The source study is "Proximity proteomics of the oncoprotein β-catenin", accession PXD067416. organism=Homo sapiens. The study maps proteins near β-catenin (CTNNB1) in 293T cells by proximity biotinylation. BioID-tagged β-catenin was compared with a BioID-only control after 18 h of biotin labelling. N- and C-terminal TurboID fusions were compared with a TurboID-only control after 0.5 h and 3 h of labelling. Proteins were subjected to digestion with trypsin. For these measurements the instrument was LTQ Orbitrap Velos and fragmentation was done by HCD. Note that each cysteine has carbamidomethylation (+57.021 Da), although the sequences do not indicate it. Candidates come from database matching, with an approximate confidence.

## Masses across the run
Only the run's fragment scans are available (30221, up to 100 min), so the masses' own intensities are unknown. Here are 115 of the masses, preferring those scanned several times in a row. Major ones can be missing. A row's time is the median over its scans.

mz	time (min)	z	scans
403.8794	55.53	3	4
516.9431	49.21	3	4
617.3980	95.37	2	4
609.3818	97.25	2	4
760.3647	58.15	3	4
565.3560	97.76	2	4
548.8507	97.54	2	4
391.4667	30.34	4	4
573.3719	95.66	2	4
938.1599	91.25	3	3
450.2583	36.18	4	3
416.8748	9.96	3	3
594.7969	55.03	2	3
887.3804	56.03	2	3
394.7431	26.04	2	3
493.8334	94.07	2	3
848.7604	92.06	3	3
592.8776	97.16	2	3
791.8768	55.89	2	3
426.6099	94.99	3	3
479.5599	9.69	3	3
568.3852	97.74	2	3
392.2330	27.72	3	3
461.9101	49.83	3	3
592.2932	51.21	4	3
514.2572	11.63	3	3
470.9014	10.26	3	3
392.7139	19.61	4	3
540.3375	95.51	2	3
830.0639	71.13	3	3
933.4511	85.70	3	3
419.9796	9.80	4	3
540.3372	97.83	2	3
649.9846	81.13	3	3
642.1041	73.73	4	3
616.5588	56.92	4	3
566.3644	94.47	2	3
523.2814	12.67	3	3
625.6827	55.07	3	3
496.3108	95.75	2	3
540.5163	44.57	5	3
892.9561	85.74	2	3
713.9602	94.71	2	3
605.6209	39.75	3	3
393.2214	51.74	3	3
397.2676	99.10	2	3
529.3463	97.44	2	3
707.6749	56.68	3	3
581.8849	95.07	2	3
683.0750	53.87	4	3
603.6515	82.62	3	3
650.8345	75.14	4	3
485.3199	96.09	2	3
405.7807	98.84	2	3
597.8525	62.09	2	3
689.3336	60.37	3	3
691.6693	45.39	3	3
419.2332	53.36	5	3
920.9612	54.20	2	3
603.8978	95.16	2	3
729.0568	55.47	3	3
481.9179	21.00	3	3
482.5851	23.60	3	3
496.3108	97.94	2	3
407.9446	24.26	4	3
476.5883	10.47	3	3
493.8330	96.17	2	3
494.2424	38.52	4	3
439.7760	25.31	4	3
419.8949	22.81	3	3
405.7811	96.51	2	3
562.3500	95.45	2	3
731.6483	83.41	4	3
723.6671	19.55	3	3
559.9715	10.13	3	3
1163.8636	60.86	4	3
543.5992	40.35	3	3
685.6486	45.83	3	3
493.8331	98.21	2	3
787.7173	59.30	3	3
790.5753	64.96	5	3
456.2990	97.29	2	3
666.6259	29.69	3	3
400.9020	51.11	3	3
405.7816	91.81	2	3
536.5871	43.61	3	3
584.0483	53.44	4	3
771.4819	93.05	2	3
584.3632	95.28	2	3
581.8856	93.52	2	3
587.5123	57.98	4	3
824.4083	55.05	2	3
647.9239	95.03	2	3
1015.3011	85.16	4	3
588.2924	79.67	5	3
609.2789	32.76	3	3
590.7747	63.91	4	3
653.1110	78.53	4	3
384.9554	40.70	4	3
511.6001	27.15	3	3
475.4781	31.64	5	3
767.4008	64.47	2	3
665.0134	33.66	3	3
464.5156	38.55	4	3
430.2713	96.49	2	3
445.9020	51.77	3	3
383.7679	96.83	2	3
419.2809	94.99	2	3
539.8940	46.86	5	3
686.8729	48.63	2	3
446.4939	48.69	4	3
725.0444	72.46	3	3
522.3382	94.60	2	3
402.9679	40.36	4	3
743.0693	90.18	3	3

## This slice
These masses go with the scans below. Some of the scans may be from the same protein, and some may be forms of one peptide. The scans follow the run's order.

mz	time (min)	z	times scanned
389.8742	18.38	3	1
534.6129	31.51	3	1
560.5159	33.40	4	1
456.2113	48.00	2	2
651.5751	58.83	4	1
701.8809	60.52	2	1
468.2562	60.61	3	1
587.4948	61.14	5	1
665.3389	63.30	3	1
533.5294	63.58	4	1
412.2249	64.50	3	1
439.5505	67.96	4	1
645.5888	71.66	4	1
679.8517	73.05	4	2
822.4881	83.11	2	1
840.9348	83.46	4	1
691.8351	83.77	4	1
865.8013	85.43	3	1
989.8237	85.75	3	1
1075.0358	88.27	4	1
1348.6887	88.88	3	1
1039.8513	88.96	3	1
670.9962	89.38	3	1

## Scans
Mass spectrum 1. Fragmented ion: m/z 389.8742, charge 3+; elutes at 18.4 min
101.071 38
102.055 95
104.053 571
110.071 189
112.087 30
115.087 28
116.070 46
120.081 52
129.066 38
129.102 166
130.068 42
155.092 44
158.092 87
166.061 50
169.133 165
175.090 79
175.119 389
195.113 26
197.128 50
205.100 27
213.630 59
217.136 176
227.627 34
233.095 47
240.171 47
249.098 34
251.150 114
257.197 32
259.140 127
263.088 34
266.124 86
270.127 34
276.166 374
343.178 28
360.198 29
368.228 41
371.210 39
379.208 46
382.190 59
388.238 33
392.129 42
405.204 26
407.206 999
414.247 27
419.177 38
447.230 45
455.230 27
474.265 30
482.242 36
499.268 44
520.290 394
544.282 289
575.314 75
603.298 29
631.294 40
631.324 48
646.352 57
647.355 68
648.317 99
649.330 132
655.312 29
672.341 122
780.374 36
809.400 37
Peptide: KKMMEIMTR, 0.99
Protein: Small ribosomal subunit protein eS1 (RPS3A, P61247)
Peak labels: 407.206 -> y(3) | 104.053 -> immonium M | 520.290 -> y(4) | 175.119 -> y(1) | 276.166 -> y(2) | 129.102 -> b(2)²⁺ | 649.330 -> y(5) | 259.140 -> y(2)-NH3 | 648.317 -> b(5) | 102.055 -> immonium E | 158.092 -> y(1)-NH3 | 631.324 -> y(5)-H2O | 240.171 -> b(2)-NH3 | 233.095 -> int. MT | 392.129 -> int. MME | 631.294 -> b(5)-NH3 | 371.210 -> b(3)-NH3 | 780.374 -> y(6) | 263.088 -> int. MM | 388.238 -> b(3) | 257.197 -> b(2) | 112.087 -> immonium R-NH3 | 205.100 -> int. MT-CO

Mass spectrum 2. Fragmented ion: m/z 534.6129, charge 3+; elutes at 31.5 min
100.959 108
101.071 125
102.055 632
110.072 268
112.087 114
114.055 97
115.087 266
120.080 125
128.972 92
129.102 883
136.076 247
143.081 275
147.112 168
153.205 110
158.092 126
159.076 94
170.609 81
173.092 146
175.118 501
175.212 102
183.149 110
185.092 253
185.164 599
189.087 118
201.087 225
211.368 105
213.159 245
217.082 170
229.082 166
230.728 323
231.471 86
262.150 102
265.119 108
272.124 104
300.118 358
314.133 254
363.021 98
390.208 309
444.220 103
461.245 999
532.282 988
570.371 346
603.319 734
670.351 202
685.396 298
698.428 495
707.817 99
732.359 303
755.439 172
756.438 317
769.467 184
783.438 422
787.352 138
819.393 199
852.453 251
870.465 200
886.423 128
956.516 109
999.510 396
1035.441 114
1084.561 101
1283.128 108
Peptide: IVERDGLSEAAAQSR, 0.99
Protein: Bifunctional coenzyme A synthase (COASY, Q13057)
Peak labels: 461.245 -> y(4) | 532.282 -> y(5) | 603.319 -> y(6) | 102.055 -> immonium E | 185.164 -> a(2) | 175.118 -> y(1) | 783.438 -> b(7) | 999.510 -> b(9) | 390.208 -> y(3) | 732.359 -> y(7) | 143.081 -> int. AA | 115.087 -> int. AA-CO | 852.453 -> b(8)-H2O | 213.159 -> b(2) | 201.087 -> int. EA | 670.351 -> b(6) | 870.465 -> b(8) | 819.393 -> y(8) | 755.439 -> a(7) | 217.082 -> int. SE | 173.092 -> int. EA-CO | 158.092 -> y(1)-NH3 | 101.071 -> immonium Q | 189.087 -> int. SE-CO | 112.087 -> immonium R-NH3 | 272.124 -> int. EAA | 444.220 -> y(4)-NH3 | 262.150 -> y(2)

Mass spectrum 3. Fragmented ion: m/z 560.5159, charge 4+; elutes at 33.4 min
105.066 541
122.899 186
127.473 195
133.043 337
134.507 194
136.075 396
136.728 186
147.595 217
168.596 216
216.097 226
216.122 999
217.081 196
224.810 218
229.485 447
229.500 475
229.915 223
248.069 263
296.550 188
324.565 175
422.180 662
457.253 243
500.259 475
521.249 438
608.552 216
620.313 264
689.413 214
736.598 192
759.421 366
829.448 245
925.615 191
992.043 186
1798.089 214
Peptide: SQSEDLGRKPMESSSVVSCR, 0.60; none of these, 0.40
Protein: Cell division cycle-associated protein 2 (CDCA2, Q69YH5), if the peptide is right
Peak labels: 422.180 -> y(3) | 521.249 -> y(4) | 133.043 -> immonium C(cam) | 620.313 -> y(5) | 216.097 -> b(2)

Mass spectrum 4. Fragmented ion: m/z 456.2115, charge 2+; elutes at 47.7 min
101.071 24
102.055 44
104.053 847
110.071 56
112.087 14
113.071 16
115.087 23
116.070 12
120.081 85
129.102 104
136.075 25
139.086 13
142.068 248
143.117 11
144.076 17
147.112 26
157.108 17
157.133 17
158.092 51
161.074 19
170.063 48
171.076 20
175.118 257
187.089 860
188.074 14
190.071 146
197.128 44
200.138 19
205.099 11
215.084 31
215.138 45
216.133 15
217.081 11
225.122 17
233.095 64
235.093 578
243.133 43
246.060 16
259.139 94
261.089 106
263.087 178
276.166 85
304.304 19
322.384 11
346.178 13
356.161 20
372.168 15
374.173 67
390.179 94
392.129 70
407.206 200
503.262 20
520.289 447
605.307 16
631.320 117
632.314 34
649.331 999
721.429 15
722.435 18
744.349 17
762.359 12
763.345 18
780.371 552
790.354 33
Against scan 1, the neutral mass is about 256.19 Da lighter. The peaks in common include scan 1's y(1), y(2), y(3), y(4), y(5) and y(6). Shifted by that mass: that scan's b(5) to 392.129 (b(3) here).
Peptide: MMEIMTR, 0.99
Protein: Small ribosomal subunit protein eS1 (RPS3A, P61247)
Peak labels: 649.331 -> y(5) | 104.053 -> immonium M | 235.093 -> a(2) | 780.371 -> y(6) | 520.289 -> y(4) | 175.118 -> y(1) | 407.206 -> y(3) | 263.087 -> b(2) | 631.320 -> y(5)-H2O | 261.089 -> int. ME | 390.179 -> y(3)-NH3 | 259.139 -> y(2)-NH3 | 276.166 -> y(2) | 392.129 -> b(3) | 374.173 -> int. MEI | 233.095 -> int. MT | 158.092 -> y(1)-NH3 | 215.138 -> int. EI-CO | 102.055 -> immonium E | 243.133 -> int. EI | 215.084 -> int. MT-H2O | 503.262 -> y(4)-NH3 | 356.161 -> int. MEI-H2O | 763.345 -> y(6)-NH3 | 157.108 -> y(1)-H2O | 225.122 -> int. EI-H2O | 112.087 -> immonium R-NH3 | 346.178 -> int. IMT | 762.359 -> y(6)-H2O | 205.099 -> int. MT-CO

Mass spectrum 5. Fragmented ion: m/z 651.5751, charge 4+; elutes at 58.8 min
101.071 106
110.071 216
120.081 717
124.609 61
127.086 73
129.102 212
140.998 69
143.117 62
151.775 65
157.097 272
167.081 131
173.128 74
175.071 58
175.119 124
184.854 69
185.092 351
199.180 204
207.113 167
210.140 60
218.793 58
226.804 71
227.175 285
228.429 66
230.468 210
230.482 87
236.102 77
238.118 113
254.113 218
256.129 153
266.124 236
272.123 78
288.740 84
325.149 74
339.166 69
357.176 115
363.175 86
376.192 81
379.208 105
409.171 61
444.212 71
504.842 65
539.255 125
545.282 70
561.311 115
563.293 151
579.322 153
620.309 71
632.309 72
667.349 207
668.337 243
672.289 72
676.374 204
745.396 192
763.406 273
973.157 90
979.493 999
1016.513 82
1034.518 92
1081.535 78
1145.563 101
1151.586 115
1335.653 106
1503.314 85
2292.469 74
Peptide: SPHQLLSPSSFSPSATPSQKYNSR, 0.99
Protein: DNA polymerase alpha subunit B (POLA2, Q14181)
Peak labels: 979.493 -> y(8) | 120.081 -> immonium F | 185.092 -> b(2) | 227.175 -> int. LL | 763.406 -> b(7) | 157.097 -> a(2) | 668.337 -> y(12)²⁺ | 266.124 -> int. HQ | 254.113 -> int. SPS-H2O | 110.071 -> immonium H | 667.349 -> y(5) | 676.374 -> b(6) | 199.180 -> int. LL-CO | 745.396 -> b(7)-H2O | 256.129 -> int. PSA | 563.293 -> b(5) | 167.081 -> b(2)-H2O | 539.255 -> y(4) | 175.119 -> y(1) | 357.176 -> int. PSAT | 1151.586 -> y(10) | 238.118 -> int. PSA-H2O | 1335.653 -> y(12) | 101.071 -> immonium Q | 379.208 -> int. HQL | 1034.518 -> b(10) | 363.175 -> int. PHQ | 1016.513 -> b(10)-H2O | 376.192 -> y(3) | 272.123 -> int. SPS | 545.282 -> b(5)-H2O | 409.171 -> int. SSFS | 175.071 -> int. SS

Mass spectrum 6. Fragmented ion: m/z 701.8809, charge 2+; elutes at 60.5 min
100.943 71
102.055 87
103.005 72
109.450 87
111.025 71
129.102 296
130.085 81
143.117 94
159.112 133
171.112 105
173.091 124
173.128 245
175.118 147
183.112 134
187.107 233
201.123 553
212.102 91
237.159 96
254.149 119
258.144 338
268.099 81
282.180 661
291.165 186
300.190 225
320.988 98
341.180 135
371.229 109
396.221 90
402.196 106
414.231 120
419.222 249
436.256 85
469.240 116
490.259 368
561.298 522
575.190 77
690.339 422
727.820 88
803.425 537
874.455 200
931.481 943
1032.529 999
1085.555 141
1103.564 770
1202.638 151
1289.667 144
Peptide: ISVATGALEAAQGSK, 0.99
Protein: Host cell factor 1 (HCFC1, P51610)
Peak labels: 1032.529 -> y(11) | 931.481 -> y(10) | 1103.564 -> y(12) | 282.180 -> b(3)-H2O | 201.123 -> b(2) | 803.425 -> y(8) | 561.298 -> y(6) | 690.339 -> y(7) | 490.259 -> y(5) | 258.144 -> int. SVA | 129.102 -> y(1)-H2O | 419.222 -> y(4) | 173.128 -> a(2) | 187.107 -> int. SV | 300.190 -> b(3) | 874.455 -> y(9) | 291.165 -> y(3) | 1202.638 -> y(13) | 1289.667 -> y(14) | 1085.555 -> y(12)-H2O | 183.112 -> b(2)-H2O | 159.112 -> int. SV-CO | 173.091 -> int. AT | 371.229 -> b(4) | 402.196 -> y(4)-NH3 | 171.112 -> int. VA | 143.117 -> int. VA-CO | 102.055 -> immonium E | 130.085 -> y(1)-NH3

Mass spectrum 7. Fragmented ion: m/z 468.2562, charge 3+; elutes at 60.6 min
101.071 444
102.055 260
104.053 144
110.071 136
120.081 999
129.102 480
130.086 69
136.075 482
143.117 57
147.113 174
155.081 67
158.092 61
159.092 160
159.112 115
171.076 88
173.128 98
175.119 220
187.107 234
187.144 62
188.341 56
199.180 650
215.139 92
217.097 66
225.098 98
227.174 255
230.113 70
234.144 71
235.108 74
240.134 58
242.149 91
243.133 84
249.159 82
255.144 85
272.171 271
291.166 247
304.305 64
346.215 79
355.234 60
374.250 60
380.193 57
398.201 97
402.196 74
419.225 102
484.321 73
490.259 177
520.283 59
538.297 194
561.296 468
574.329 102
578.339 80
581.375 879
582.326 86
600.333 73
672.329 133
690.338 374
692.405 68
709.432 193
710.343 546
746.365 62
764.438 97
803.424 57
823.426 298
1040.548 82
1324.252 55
The same neutral mass as scan 6, in a different charge state and at about the same time. Shared peaks include that scan's y(3), y(4), y(5), y(6), y(7) and y(8).
Peptide: ISVATGALEAAQGSK, 0.99
Protein: Host cell factor 1 (HCFC1, P51610)
Peak labels: 129.102 -> y(1)-H2O | 561.296 -> y(6) | 101.071 -> immonium Q | 690.338 -> y(7) | 102.055 -> immonium E | 291.166 -> y(3) | 490.259 -> y(5) | 147.113 -> y(1) | 672.329 -> y(7)-H2O | 419.225 -> y(4) | 173.128 -> a(2) | 582.326 -> b(7)-H2O | 402.196 -> y(4)-NH3 | 600.333 -> b(7) | 234.144 -> y(2) | 130.086 -> y(1)-NH3 | 803.424 -> y(8)

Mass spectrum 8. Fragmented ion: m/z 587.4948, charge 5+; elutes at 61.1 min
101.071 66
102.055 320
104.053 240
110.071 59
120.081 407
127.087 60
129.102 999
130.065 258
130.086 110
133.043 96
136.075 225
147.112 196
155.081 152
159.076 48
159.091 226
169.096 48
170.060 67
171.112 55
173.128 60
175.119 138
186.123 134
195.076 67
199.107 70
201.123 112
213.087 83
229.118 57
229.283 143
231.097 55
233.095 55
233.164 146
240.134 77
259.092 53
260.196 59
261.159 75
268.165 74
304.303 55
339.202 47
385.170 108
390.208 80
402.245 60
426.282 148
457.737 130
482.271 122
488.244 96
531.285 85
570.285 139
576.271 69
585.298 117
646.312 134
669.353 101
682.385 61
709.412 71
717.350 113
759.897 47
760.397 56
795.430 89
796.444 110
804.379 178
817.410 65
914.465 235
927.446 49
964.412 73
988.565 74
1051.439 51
Peptide: GKPTGEVEEMTEKPEMTAEEKQTLLK, 0.90
Protein: Cilia- and flagella-associated protein 36 (CFAP36, Q96G28)
Peak labels: 129.102 -> y(1)-H2O | 102.055 -> immonium E | 104.053 -> immonium M | 147.112 -> y(1) | 570.285 -> b(6) | 186.123 -> b(2) | 130.086 -> y(1)-NH3 | 669.353 -> b(7) | 988.565 -> y(8) | 101.071 -> immonium Q | 260.196 -> y(2) | 927.446 -> b(9) | 169.096 -> b(2)-NH3
Another precursor seems to contribute: VRGLPWSCSADEVQR (3+), giving 175.119 -> y(1) | 402.245 -> y(3) | 426.282 -> b(4) | 531.285 -> y(4) | 646.312 -> y(5) | 709.412 -> b(6) | 717.350 -> y(6) | 796.444 -> b(7) | 804.379 -> y(7) | 964.412 -> y(8) | 1051.439 -> y(9)

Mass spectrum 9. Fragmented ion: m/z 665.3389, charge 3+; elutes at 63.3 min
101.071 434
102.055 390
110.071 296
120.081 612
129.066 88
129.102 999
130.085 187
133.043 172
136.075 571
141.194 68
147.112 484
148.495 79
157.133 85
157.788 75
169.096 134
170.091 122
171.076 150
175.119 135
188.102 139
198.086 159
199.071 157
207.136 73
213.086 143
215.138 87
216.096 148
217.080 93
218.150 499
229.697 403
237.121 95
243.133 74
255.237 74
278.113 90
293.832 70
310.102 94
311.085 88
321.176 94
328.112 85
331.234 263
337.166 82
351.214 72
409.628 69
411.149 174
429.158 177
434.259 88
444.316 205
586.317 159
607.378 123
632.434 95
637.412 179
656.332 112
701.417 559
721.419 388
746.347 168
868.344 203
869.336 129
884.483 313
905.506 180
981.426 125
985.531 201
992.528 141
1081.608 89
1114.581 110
Peptide: KEGLSACQQSGFPAVLSSK, 0.90
Protein: Cell division cycle-associated protein 2 (CDCA2, Q69YH5)
Peak labels: 129.102 -> y(1)-H2O | 120.081 -> immonium F | 701.417 -> y(7) | 147.112 -> y(1) | 101.071 -> immonium Q | 102.055 -> immonium E | 130.085 -> y(1)-NH3 | 905.506 -> y(9) | 133.043 -> immonium C(cam) | 746.347 -> b(7) | 586.317 -> b(6) | 321.176 -> y(3) | 434.259 -> y(4) | 351.214 -> y(7)²⁺

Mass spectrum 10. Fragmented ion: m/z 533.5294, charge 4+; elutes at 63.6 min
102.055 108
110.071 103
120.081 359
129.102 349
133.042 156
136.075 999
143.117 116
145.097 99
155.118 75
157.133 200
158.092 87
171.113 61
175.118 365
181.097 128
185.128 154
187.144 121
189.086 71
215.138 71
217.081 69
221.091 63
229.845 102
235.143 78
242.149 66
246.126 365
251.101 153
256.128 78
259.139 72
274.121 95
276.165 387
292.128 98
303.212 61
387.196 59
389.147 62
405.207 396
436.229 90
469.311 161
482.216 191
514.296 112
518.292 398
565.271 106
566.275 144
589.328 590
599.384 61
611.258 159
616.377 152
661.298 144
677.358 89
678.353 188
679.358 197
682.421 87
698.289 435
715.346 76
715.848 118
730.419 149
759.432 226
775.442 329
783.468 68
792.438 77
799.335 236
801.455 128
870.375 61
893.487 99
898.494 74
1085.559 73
Peptide: CLDDHKYKQAIGIALETR, 0.99
Protein: 26S proteasome non-ATPase regulatory subunit 1 (PSMD1, Q99460)
Peak labels: 136.075 -> immonium Y | 589.328 -> y(5) | 518.292 -> y(4) | 405.207 -> y(3) | 276.165 -> y(2) | 175.118 -> y(1) | 246.126 -> a(2) | 759.432 -> y(7) | 157.133 -> int. AI-CO | 133.042 -> a(1) | 185.128 -> int. AI | 715.848 -> b(12)²⁺ M+1 | 143.117 -> int. IG-CO | 102.055 -> immonium E | 110.071 -> immonium H | 274.121 -> b(2) | 158.092 -> y(1)-NH3 | 715.346 -> b(12)²⁺ | 259.139 -> y(2)-NH3 | 242.149 -> int. AIG | 389.147 -> b(3) | 171.113 -> int. IG | 387.196 -> y(3)-H2O

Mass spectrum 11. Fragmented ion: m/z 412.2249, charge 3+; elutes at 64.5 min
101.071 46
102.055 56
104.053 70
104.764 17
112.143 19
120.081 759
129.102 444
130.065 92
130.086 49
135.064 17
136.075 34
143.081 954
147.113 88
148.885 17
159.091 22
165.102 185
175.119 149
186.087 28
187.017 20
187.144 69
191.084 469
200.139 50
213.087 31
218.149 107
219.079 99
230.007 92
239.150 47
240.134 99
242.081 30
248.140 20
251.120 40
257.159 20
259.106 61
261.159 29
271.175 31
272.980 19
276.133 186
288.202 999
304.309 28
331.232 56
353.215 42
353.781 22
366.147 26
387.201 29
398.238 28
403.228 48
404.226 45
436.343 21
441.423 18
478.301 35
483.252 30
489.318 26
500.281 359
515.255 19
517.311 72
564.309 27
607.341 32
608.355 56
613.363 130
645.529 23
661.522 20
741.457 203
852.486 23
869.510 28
Peptide: SMFQKLPDIR, 0.99
Protein: DNA polymerase alpha subunit B (POLA2, Q14181)
Peak labels: 288.202 -> y(2) | 120.081 -> immonium F | 191.084 -> a(2) | 500.281 -> y(4) | 741.457 -> y(6) | 276.133 -> int. FQ | 175.119 -> y(1) | 613.363 -> y(5) | 219.079 -> b(2) | 517.311 -> int. FQKL | 104.053 -> immonium M | 403.228 -> y(3) | 101.071 -> immonium Q | 404.226 -> int. FQK | 271.175 -> y(2)-NH3 | 213.087 -> int. PD | 483.252 -> y(4)-NH3 | 869.510 -> y(7) | 366.147 -> b(3) | 852.486 -> y(7)-NH3 | 248.140 -> int. FQ-CO | 257.159 -> int. QK

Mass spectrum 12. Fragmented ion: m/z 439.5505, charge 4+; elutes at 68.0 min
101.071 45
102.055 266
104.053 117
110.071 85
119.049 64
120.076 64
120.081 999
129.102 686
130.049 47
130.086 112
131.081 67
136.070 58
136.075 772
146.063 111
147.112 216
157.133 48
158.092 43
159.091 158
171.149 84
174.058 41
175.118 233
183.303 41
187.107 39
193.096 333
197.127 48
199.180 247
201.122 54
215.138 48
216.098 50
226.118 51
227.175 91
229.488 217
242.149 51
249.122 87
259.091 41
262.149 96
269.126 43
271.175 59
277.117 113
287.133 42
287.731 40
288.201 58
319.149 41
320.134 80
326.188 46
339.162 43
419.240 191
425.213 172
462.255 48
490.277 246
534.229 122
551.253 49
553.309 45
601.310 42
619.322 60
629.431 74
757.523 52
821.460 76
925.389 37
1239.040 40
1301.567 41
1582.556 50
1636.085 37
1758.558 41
Peptide: not identified

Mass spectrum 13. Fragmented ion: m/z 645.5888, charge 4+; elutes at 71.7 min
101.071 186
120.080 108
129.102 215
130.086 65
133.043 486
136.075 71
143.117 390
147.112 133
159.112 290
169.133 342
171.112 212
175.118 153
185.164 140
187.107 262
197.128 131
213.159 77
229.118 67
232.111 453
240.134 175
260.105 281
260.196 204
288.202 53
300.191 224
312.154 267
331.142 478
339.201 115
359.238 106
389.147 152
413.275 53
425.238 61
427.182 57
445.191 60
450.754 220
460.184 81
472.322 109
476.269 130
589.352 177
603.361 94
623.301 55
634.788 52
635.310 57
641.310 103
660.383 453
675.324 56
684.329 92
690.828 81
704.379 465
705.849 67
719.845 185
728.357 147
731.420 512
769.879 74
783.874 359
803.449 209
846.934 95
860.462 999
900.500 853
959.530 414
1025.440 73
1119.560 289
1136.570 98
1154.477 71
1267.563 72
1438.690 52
Peptide: SVILEGDREHSSGAQIPVDLSELK, 0.99
Protein: DNA polymerase alpha subunit B (POLA2, Q14181)
Peak labels: 900.500 -> y(8) | 704.379 -> y(6) | 783.874 -> b(15)²⁺ | 159.112 -> a(2) | 312.154 -> int. PVD | 187.107 -> b(2) | 300.191 -> b(3) | 450.754 -> y(8)²⁺ | 129.102 -> y(1)-H2O | 803.449 -> y(7) | 260.196 -> y(2) | 101.071 -> immonium Q | 719.845 -> b(14)²⁺ | 589.352 -> y(5) | 147.112 -> y(1) | 476.269 -> y(4) | 339.201 -> int. QIP | 641.310 -> int. PVDLSE | 1136.570 -> b(10) | 684.329 -> b(13)²⁺ | 130.086 -> y(1)-NH3 | 425.238 -> int. IPVD | 445.191 -> int. DLSE | 675.324 -> b(13)-H2O²⁺ | 413.275 -> b(4) | 1438.690 -> b(14)

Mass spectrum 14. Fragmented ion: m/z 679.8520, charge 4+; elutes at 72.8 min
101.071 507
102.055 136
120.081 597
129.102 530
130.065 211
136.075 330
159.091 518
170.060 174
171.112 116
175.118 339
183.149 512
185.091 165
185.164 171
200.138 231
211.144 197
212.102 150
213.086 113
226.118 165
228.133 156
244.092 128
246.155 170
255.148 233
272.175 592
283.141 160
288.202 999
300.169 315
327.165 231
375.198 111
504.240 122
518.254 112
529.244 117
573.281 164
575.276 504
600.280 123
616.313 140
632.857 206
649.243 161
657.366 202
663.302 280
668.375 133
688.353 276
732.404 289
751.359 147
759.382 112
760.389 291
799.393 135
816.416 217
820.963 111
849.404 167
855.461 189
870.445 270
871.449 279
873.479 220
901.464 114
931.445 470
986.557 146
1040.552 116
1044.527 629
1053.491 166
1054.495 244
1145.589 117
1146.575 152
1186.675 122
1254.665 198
Peptide: WLQPDSYADPQKTSLILNKDDIR, 0.90
Protein: E3 ubiquitin-protein ligase MYCBP2 (MYCBP2, O75592)
Peak labels: 288.202 -> y(2) | 272.175 -> a(2) | 159.091 -> immonium W | 101.071 -> immonium Q | 175.118 -> y(1) | 136.075 -> immonium Y | 300.169 -> b(2) | 760.389 -> y(6) | 873.479 -> y(7) | 855.461 -> y(7)-H2O | 649.243 -> int. PDSYAD | 986.557 -> y(8) | 1186.675 -> y(10) | 518.254 -> y(4) | 820.963 -> y(14)²⁺

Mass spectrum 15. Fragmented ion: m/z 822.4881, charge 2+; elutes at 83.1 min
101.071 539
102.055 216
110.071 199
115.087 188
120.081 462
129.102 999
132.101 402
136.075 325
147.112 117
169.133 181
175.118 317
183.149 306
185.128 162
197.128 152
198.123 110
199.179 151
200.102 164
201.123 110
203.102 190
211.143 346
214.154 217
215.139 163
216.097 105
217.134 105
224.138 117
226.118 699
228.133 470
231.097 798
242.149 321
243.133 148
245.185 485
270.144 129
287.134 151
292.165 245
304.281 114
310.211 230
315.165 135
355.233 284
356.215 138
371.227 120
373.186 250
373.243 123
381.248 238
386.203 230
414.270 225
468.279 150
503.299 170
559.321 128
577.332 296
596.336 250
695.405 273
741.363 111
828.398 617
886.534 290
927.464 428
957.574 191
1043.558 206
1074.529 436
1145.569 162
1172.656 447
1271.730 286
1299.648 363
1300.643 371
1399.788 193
Peptide: YKTIAPLVASGAVQLI, 0.99
Protein: DNA replication complex GINS protein SLD5 (GINS4, Q9BRT9)
Peak labels: 101.071 -> immonium Q | 245.185 -> y(2) | 228.133 -> int. GAV | 1172.656 -> b(12) | 132.101 -> y(1) | 136.075 -> immonium Y | 577.332 -> b(5) | 886.534 -> b(8) | 1271.730 -> b(13) | 355.233 -> y(3)-H2O | 292.165 -> b(2) | 381.248 -> int. APLV | 310.211 -> int. PLV | 414.270 -> int. KTIA | 1399.788 -> b(14) | 957.574 -> b(9) | 287.134 -> int. ASGA | 468.279 -> int. PLVAS | 356.215 -> y(3)-NH3 | 315.165 -> int. VASG | 559.321 -> b(5)-H2O | 373.243 -> y(3) | 371.227 -> int. LVAS | 216.097 -> int. ASG

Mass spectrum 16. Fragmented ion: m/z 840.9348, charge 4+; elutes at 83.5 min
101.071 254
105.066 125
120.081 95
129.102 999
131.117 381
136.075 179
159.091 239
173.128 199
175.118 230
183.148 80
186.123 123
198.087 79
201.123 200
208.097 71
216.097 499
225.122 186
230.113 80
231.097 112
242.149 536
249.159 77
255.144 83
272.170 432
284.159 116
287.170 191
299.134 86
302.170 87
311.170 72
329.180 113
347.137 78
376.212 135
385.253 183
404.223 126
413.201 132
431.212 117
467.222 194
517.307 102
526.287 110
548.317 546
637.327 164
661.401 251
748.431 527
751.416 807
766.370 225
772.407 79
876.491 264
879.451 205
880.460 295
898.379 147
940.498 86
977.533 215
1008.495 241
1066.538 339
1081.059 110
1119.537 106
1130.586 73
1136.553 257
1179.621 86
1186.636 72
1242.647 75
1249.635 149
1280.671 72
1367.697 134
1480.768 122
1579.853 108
Peptide: LQSQMSGQQLVEQSHVVLSTLWEPHITQR at M+1, 0.65; LQSQMSGQQLVEQ(+0.98)SHVVLSTLWEPHITQR, 0.15; none of these, 0.20
Protein: Bifunctional coenzyme A synthase (COASY, Q13057), if the peptide is right
Peak labels (best match): 751.416 -> y(6) | 242.149 -> b(2) | 1066.538 -> y(8) | 880.460 -> y(7) | 101.071 -> immonium Q | 159.091 -> immonium W | 175.118 -> y(1) | 225.122 -> b(2)-NH3 | 376.212 -> y(6)²⁺ | 1367.697 -> y(11) | 404.223 -> y(3) | 284.159 -> int. LST-H2O | 329.180 -> b(3) | 1579.853 -> y(13) | 517.307 -> y(4) | 302.170 -> int. LST | 1179.621 -> y(9) | 347.137 -> int. SQM | 311.170 -> b(3)-H2O | 1280.671 -> y(10) | 1186.636 -> y(20)²⁺

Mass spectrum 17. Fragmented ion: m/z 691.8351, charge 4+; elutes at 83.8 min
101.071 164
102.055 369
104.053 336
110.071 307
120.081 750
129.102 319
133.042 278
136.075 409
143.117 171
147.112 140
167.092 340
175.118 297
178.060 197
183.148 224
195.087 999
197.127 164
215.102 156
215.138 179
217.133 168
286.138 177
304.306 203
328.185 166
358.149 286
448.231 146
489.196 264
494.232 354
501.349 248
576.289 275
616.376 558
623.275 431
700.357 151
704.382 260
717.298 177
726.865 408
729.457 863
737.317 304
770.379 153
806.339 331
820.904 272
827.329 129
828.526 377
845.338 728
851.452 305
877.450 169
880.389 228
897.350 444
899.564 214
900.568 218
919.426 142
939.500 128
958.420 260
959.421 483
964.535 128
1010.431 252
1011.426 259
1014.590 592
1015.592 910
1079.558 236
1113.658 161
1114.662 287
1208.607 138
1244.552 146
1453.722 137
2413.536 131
Peptide: HEQVENCLLTSPFEDIFKQCLR at M+1, 0.99
Protein: DNA polymerase alpha subunit B (POLA2, Q14181)
Peak labels: 120.081 -> immonium F | 897.350 -> b(7) | 623.275 -> b(5) | 726.865 -> y(11)²⁺ | 102.055 -> immonium E | 494.232 -> b(4) | 110.071 -> immonium H | 851.452 -> y(6) | 737.317 -> b(6) | 175.118 -> y(1) | 133.042 -> immonium C(cam) | 576.289 -> y(4) | 820.904 -> y(13)²⁺ | 489.196 -> int. PFED | 704.382 -> y(5) | 1011.426 -> b(8) M+1 | 1010.431 -> b(8) | 1079.558 -> y(8) | 286.138 -> int. TSP | 877.450 -> y(14)²⁺ | 101.071 -> immonium Q | 770.379 -> y(12)²⁺ | 448.231 -> y(3) | 1208.607 -> y(9) | 964.535 -> y(7)

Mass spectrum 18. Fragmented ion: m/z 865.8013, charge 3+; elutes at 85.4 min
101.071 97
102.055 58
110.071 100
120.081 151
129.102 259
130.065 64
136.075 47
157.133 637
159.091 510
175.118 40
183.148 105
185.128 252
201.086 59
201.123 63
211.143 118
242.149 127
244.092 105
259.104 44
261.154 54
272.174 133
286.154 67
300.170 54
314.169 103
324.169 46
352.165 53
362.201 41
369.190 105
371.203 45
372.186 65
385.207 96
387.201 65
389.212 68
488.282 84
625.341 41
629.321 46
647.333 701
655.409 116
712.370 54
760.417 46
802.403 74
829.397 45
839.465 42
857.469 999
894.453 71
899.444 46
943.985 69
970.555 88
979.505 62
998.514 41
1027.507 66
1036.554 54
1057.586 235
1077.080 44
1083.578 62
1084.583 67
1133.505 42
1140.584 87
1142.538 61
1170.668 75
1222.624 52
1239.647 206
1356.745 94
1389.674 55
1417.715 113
Peptide: LQKDLENEGLVWISLPLPSTSQK, 0.99
Protein: Cell division cycle-associated protein 2 (CDCA2, Q69YH5)
Peak labels: 857.469 -> y(8) | 647.333 -> y(6) | 159.091 -> immonium W | 129.102 -> y(1)-H2O | 1057.586 -> y(10) | 1239.647 -> b(11) | 272.174 -> int. WI-CO | 242.149 -> b(2) | 211.143 -> int. LP | 183.148 -> int. LP-CO | 369.190 -> int. WIS-H2O | 244.092 -> int. EN | 101.071 -> immonium Q | 1356.745 -> y(12) | 970.555 -> y(9) | 1140.584 -> b(10) | 1170.668 -> y(11) | 286.154 -> int. VW | 1027.507 -> b(9) | 372.186 -> int. QKD | 387.201 -> int. WIS | 201.123 -> int. IS | 102.055 -> immonium E | 300.170 -> int. WI | 1222.624 -> b(11)-NH3 | 760.417 -> y(7) | 629.321 -> y(6)-H2O | 324.169 -> y(6)²⁺ | 839.465 -> y(8)-H2O | 362.201 -> y(3)
Another precursor seems to contribute: AIEALKEFNEDGALAVLQQFKDSDLSHVQNK (4+), giving 185.128 -> b(2) | 261.154 -> y(2) | 314.169 -> b(3) | 385.207 -> b(4) | 389.212 -> y(3) | 488.282 -> y(4) | 625.341 -> y(5) | 712.370 -> y(6) | 1142.538 -> y(10)

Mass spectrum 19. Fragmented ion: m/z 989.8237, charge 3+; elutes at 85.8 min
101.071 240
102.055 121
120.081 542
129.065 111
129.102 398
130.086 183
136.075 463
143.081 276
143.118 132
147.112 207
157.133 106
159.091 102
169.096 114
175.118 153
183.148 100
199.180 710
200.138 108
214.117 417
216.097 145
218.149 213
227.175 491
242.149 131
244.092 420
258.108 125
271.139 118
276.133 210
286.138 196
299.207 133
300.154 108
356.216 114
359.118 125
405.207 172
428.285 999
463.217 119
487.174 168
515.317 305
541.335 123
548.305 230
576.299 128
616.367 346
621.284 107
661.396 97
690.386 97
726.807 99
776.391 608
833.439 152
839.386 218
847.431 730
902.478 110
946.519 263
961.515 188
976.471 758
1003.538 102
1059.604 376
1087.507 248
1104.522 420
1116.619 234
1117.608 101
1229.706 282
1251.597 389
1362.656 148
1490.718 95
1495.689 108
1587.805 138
Peptide: LLEGYLKEIGINEDQFQEACTSPLAK at M+1, 0.70; LLEGYLKEIGINEDQ(+0.98)FQEACTSPLAK, 0.15; LLEGYLKEIGIN(+0.98)EDQFQEACTSPLAK, 0.10
Protein: Cilia- and flagella-associated protein 36 (CFAP36, Q96G28)
Peak labels (best match): 428.285 -> y(4) | 976.471 -> y(9) | 847.431 -> y(8) | 199.180 -> a(2) | 776.391 -> y(7) | 120.081 -> immonium F | 227.175 -> b(2) | 136.075 -> immonium Y | 1104.522 -> y(10) | 244.092 -> int. NE | 129.102 -> y(1)-H2O | 1251.597 -> y(11) | 1059.604 -> b(9) | 616.367 -> y(6) | 515.317 -> y(5) | 1229.706 -> b(11) | 946.519 -> b(8) | 1087.507 -> y(10)-NH3 | 101.071 -> immonium Q | 1116.619 -> b(10) | 548.305 -> a(5) | 218.149 -> y(2) | 276.133 -> int. QF | 147.112 -> y(1) | 286.138 -> int. TSP | 130.086 -> y(1)-NH3 | 487.174 -> int. NEDQ | 216.097 -> int. NE-CO | 1587.805 -> b(14) | 576.299 -> b(5) | 258.108 -> int. QE | 359.118 -> int. NED | 102.055 -> immonium E | 463.217 -> int. LEGY | 356.216 -> b(3) | 200.138 -> y(2)-H2O | 300.154 -> int. LEG

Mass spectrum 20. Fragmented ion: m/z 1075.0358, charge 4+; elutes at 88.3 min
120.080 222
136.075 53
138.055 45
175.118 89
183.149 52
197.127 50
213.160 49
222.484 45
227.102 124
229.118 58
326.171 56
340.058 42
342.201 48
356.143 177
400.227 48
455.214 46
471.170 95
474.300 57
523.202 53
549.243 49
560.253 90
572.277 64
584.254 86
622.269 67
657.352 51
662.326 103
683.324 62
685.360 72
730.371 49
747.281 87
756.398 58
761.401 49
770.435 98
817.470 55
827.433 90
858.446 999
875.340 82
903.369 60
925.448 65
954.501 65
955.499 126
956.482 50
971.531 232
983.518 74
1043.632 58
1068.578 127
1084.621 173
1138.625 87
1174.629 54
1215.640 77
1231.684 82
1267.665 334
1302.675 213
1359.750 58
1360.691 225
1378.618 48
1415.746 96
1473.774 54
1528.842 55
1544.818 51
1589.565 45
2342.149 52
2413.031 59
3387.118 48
Peptide: MRPLDIVELAEPEEVEVLEPEEDFEQFLLPVINEMR, 0.90
Protein: MORF4 family-associated protein 1 (MRFAP1, Q9Y605)
Peak labels: 858.446 -> y(7) | 1267.665 -> b(11) | 971.531 -> y(8) | 120.080 -> immonium F | 356.143 -> int. EPE | 1084.621 -> y(9) | 227.102 -> int. EP | 662.326 -> y(5) | 471.170 -> int. PEED | 175.118 -> y(1) | 1138.625 -> b(10) | 747.281 -> int. PEEDFE | 584.254 -> int. PEEVE | 1231.684 -> y(10) | 954.501 -> b(8) | 683.324 -> int. PEEVEV | 1359.750 -> y(11) | 229.118 -> int. LD | 326.171 -> int. PLD | 197.127 -> int. PV | 549.243 -> y(4) | 761.401 -> y(6) | 213.160 -> int. IV | 342.201 -> int. LDI | 455.214 -> int. PEEV
Another precursor seems to contribute: AQVTSGLLPFPEVTLQALGEDEITLESVLR (3+), giving 474.300 -> y(4) | 657.352 -> b(7) | 770.435 -> b(8) | 817.470 -> y(7) | 1174.629 -> y(10) | 1360.691 -> y(12) | 1473.774 -> y(13) | 1544.818 -> y(14)

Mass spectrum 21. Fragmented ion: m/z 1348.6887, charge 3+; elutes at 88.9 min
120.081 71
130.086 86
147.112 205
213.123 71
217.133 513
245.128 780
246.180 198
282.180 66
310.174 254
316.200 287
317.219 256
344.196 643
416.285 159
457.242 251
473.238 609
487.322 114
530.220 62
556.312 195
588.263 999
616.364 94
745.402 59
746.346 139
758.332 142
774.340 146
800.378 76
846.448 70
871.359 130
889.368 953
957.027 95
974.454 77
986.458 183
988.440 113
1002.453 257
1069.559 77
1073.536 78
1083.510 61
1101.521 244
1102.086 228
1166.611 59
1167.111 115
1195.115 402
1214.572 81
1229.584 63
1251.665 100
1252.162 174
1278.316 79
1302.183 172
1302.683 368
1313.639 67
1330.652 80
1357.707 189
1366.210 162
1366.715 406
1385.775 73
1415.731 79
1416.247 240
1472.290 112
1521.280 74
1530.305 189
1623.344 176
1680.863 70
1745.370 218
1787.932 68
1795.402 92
Peptide: (+42.01)-AVPFVEDWDLVQTLGEGAYGEVQLAVNRVTEEAVAVK, 0.99
Protein: Serine/threonine-protein kinase Chk1 (CHEK1, O14757)
Peak labels: 588.263 -> int. PFVED | 344.196 -> int. VPF | 473.238 -> int. PFVE | 1366.715 -> y(26)²⁺ M+1 | 1195.115 -> y(23)²⁺ | 1302.683 -> y(25)²⁺ M+1 | 317.219 -> y(3) | 310.174 -> b(3) | 457.242 -> b(4) | 1102.086 -> y(21)²⁺ | 147.112 -> y(1) | 246.180 -> y(2) | 556.312 -> b(5) | 1357.707 -> y(26)-NH3²⁺ | 986.458 -> b(8) | 1252.162 -> y(24)²⁺ M+1 | 1302.183 -> y(25)²⁺ | 1366.210 -> y(26)²⁺ | 416.285 -> y(4) | 774.340 -> int. PFVEDW | 1167.111 -> y(22)²⁺ M+1 | 487.322 -> y(5) | 1472.290 -> y(28)²⁺ | 1251.665 -> y(24)²⁺ | 616.364 -> y(6) | 130.086 -> y(1)-NH3 | 1214.572 -> b(10) | 1415.731 -> y(27)²⁺ | 800.378 -> b(7) | 1521.280 -> y(29)-NH3²⁺ | 1385.775 -> y(13) | 213.123 -> b(2) | 120.081 -> immonium F | 846.448 -> y(8) | 1313.639 -> b(11) | 282.180 -> a(3) | 530.220 -> int. VEDW | 745.402 -> y(7) | 1166.611 -> y(22)²⁺

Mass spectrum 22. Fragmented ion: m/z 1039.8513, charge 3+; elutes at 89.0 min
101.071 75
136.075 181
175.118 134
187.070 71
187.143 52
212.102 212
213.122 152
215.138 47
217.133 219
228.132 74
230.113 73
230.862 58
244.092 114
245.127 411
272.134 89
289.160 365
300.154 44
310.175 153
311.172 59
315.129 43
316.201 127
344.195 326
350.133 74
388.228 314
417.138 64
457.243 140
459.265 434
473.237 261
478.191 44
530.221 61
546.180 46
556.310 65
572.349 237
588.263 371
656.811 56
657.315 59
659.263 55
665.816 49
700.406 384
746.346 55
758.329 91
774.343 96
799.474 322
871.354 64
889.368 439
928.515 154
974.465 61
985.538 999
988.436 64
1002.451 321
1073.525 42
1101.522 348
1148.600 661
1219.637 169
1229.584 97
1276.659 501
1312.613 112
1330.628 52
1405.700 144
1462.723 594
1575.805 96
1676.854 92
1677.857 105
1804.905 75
Compared with scan 21, this peptide measures about 926.51 Da lighter. Recurring here: that scan's b(2), b(3), b(4) and b(5). Shifted by that mass: that scan's y(13) to 459.265 (y(4) here).
Peptide: (+42.01)-AVPFVEDWDLVQTLGEGAYGEVQLAVNR, 0.99
Protein: Serine/threonine-protein kinase Chk1 (CHEK1, O14757)
Peak labels: 985.538 -> y(9) | 1148.600 -> y(10) | 1462.723 -> y(14) | 1276.659 -> y(12) | 459.265 -> y(4) | 245.127 -> int. PF | 700.406 -> y(6) | 588.263 -> int. PFVED | 289.160 -> y(2) | 344.195 -> int. VPF | 799.474 -> y(7) | 388.228 -> y(3) | 473.237 -> int. PFVE | 572.349 -> y(5) | 217.133 -> int. PF-CO | 212.102 -> int. QT-H2O | 136.075 -> immonium Y | 1219.637 -> y(11) | 928.515 -> y(8) | 310.175 -> b(3) | 213.122 -> b(2) | 1405.700 -> y(13) | 457.243 -> b(4) | 175.118 -> y(1) | 244.092 -> int. GEG | 1677.857 -> y(16) M+1 | 1575.805 -> y(15) | 774.343 -> int. PFVEDW | 1676.854 -> y(16) | 272.134 -> y(2)-NH3 | 1804.905 -> y(17) | 101.071 -> immonium Q | 228.132 -> int. VQ | 350.133 -> int. YGE | 230.113 -> int. QT | 187.070 -> int. GE | 556.310 -> b(5) | 417.138 -> int. DWD | 530.221 -> int. VEDW | 187.143 -> int. TL-CO | 215.138 -> int. TL | 546.180 -> int. EDWD | 300.154 -> int. LGE | 315.129 -> int. GEGA

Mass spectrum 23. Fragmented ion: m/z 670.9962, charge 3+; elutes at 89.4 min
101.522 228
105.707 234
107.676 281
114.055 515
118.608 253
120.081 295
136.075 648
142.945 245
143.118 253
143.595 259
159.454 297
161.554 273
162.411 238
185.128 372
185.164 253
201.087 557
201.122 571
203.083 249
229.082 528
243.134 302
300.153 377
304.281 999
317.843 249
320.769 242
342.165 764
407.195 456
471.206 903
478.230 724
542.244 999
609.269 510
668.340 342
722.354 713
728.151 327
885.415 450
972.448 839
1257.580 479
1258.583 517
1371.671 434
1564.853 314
Peptide: (+42.01)-ADLEAVLADVSYLMAMEK, 0.99
Protein: Beta-adrenergic receptor kinase 1 (GRK2, P25098) (or a close relative)
Peak labels: 542.244 -> b(5) | 471.206 -> b(4) | 972.448 -> y(8) | 342.165 -> b(3) | 478.230 -> y(4) | 722.354 -> y(6) | 136.075 -> immonium Y | 201.087 -> a(2) | 229.082 -> b(2) | 1258.583 -> y(11) M+1 | 114.055 -> b(1) | 609.269 -> y(5) | 1257.580 -> y(11) | 407.195 -> y(3) | 885.415 -> y(7) | 300.153 -> int. EAV | 185.128 -> int. LA | 243.134 -> int. LE | 203.083 -> int. MA

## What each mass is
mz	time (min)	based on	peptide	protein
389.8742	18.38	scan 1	KKMMEIMTR	RPS3A
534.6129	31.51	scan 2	IVERDGLSEAAAQSR	COASY
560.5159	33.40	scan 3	SQSEDLGRKPMESSSVVSCR (uncertain)	CDCA2, if the peptide is right
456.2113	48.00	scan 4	MMEIMTR	RPS3A
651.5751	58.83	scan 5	SPHQLLSPSSFSPSATPSQKYNSR	POLA2
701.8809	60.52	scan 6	ISVATGALEAAQGSK	HCFC1
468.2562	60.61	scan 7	ISVATGALEAAQGSK	HCFC1
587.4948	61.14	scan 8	GKPTGEVEEMTEKPEMTAEEKQTLLK	CFAP36
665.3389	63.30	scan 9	KEGLSACQQSGFPAVLSSK	CDCA2
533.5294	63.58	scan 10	CLDDHKYKQAIGIALETR	PSMD1
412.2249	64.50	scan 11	SMFQKLPDIR	POLA2
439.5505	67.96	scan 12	not assigned	-
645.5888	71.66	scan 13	SVILEGDREHSSGAQIPVDLSELK	POLA2
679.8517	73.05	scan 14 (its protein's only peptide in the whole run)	WLQPDSYADPQKTSLILNKDDIR	MYCBP2 (rests on one peptide)
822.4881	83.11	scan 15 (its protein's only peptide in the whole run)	YKTIAPLVASGAVQLI	GINS4 (rests on one peptide)
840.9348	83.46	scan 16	LQSQMSGQQLVEQSHVVLSTLWEPHITQR at M+1 (uncertain)	COASY, if the peptide is right
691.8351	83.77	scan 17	HEQVENCLLTSPFEDIFKQCLR at M+1	POLA2
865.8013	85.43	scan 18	LQKDLENEGLVWISLPLPSTSQK	CDCA2
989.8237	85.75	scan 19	LLEGYLKEIGINEDQFQEACTSPLAK at M+1 (uncertain)	CFAP36
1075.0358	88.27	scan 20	MRPLDIVELAEPEEVEVLEPEEDFEQFLLPVINEMR	MRFAP1
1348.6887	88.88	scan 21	(+42.01)-AVPFVEDWDLVQTLGEGAYGEVQLAVNRVTEEAVAVK	CHEK1
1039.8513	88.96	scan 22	(+42.01)-AVPFVEDWDLVQTLGEGAYGEVQLAVNR	CHEK1
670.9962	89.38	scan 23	(+42.01)-ADLEAVLADVSYLMAMEK	GRK2 (or a close relative)

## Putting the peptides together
- Scans 1 and 4: 2 peptides of Small ribosomal subunit protein eS1 (RPS3A, P61247). These scans cover residues 166-174 of its 264 residues.
- Scans 5, 11, 13 and 17: 4 peptides of DNA polymerase alpha subunit B (POLA2, Q14181). These scans cover residues 141-164, 208-217, 269-292 and 386-407 of its 598 residues.
- Scans 8 and 19: 2 peptides of Cilia- and flagella-associated protein 36 (CFAP36, Q96G28). These scans cover residues 64-89 and 302-327 of its 342 residues.
- Scans 9 and 18: 2 peptides of Cell division cycle-associated protein 2 (CDCA2, Q69YH5). These scans cover residues 182-200 and 896-918 of its 1023 residues. Scan 3 may belong here too.
- Scans 21 and 22: 2 peptides of Serine/threonine-protein kinase Chk1 (CHEK1, O14757). These scans cover residues 2-38 of its 476 residues.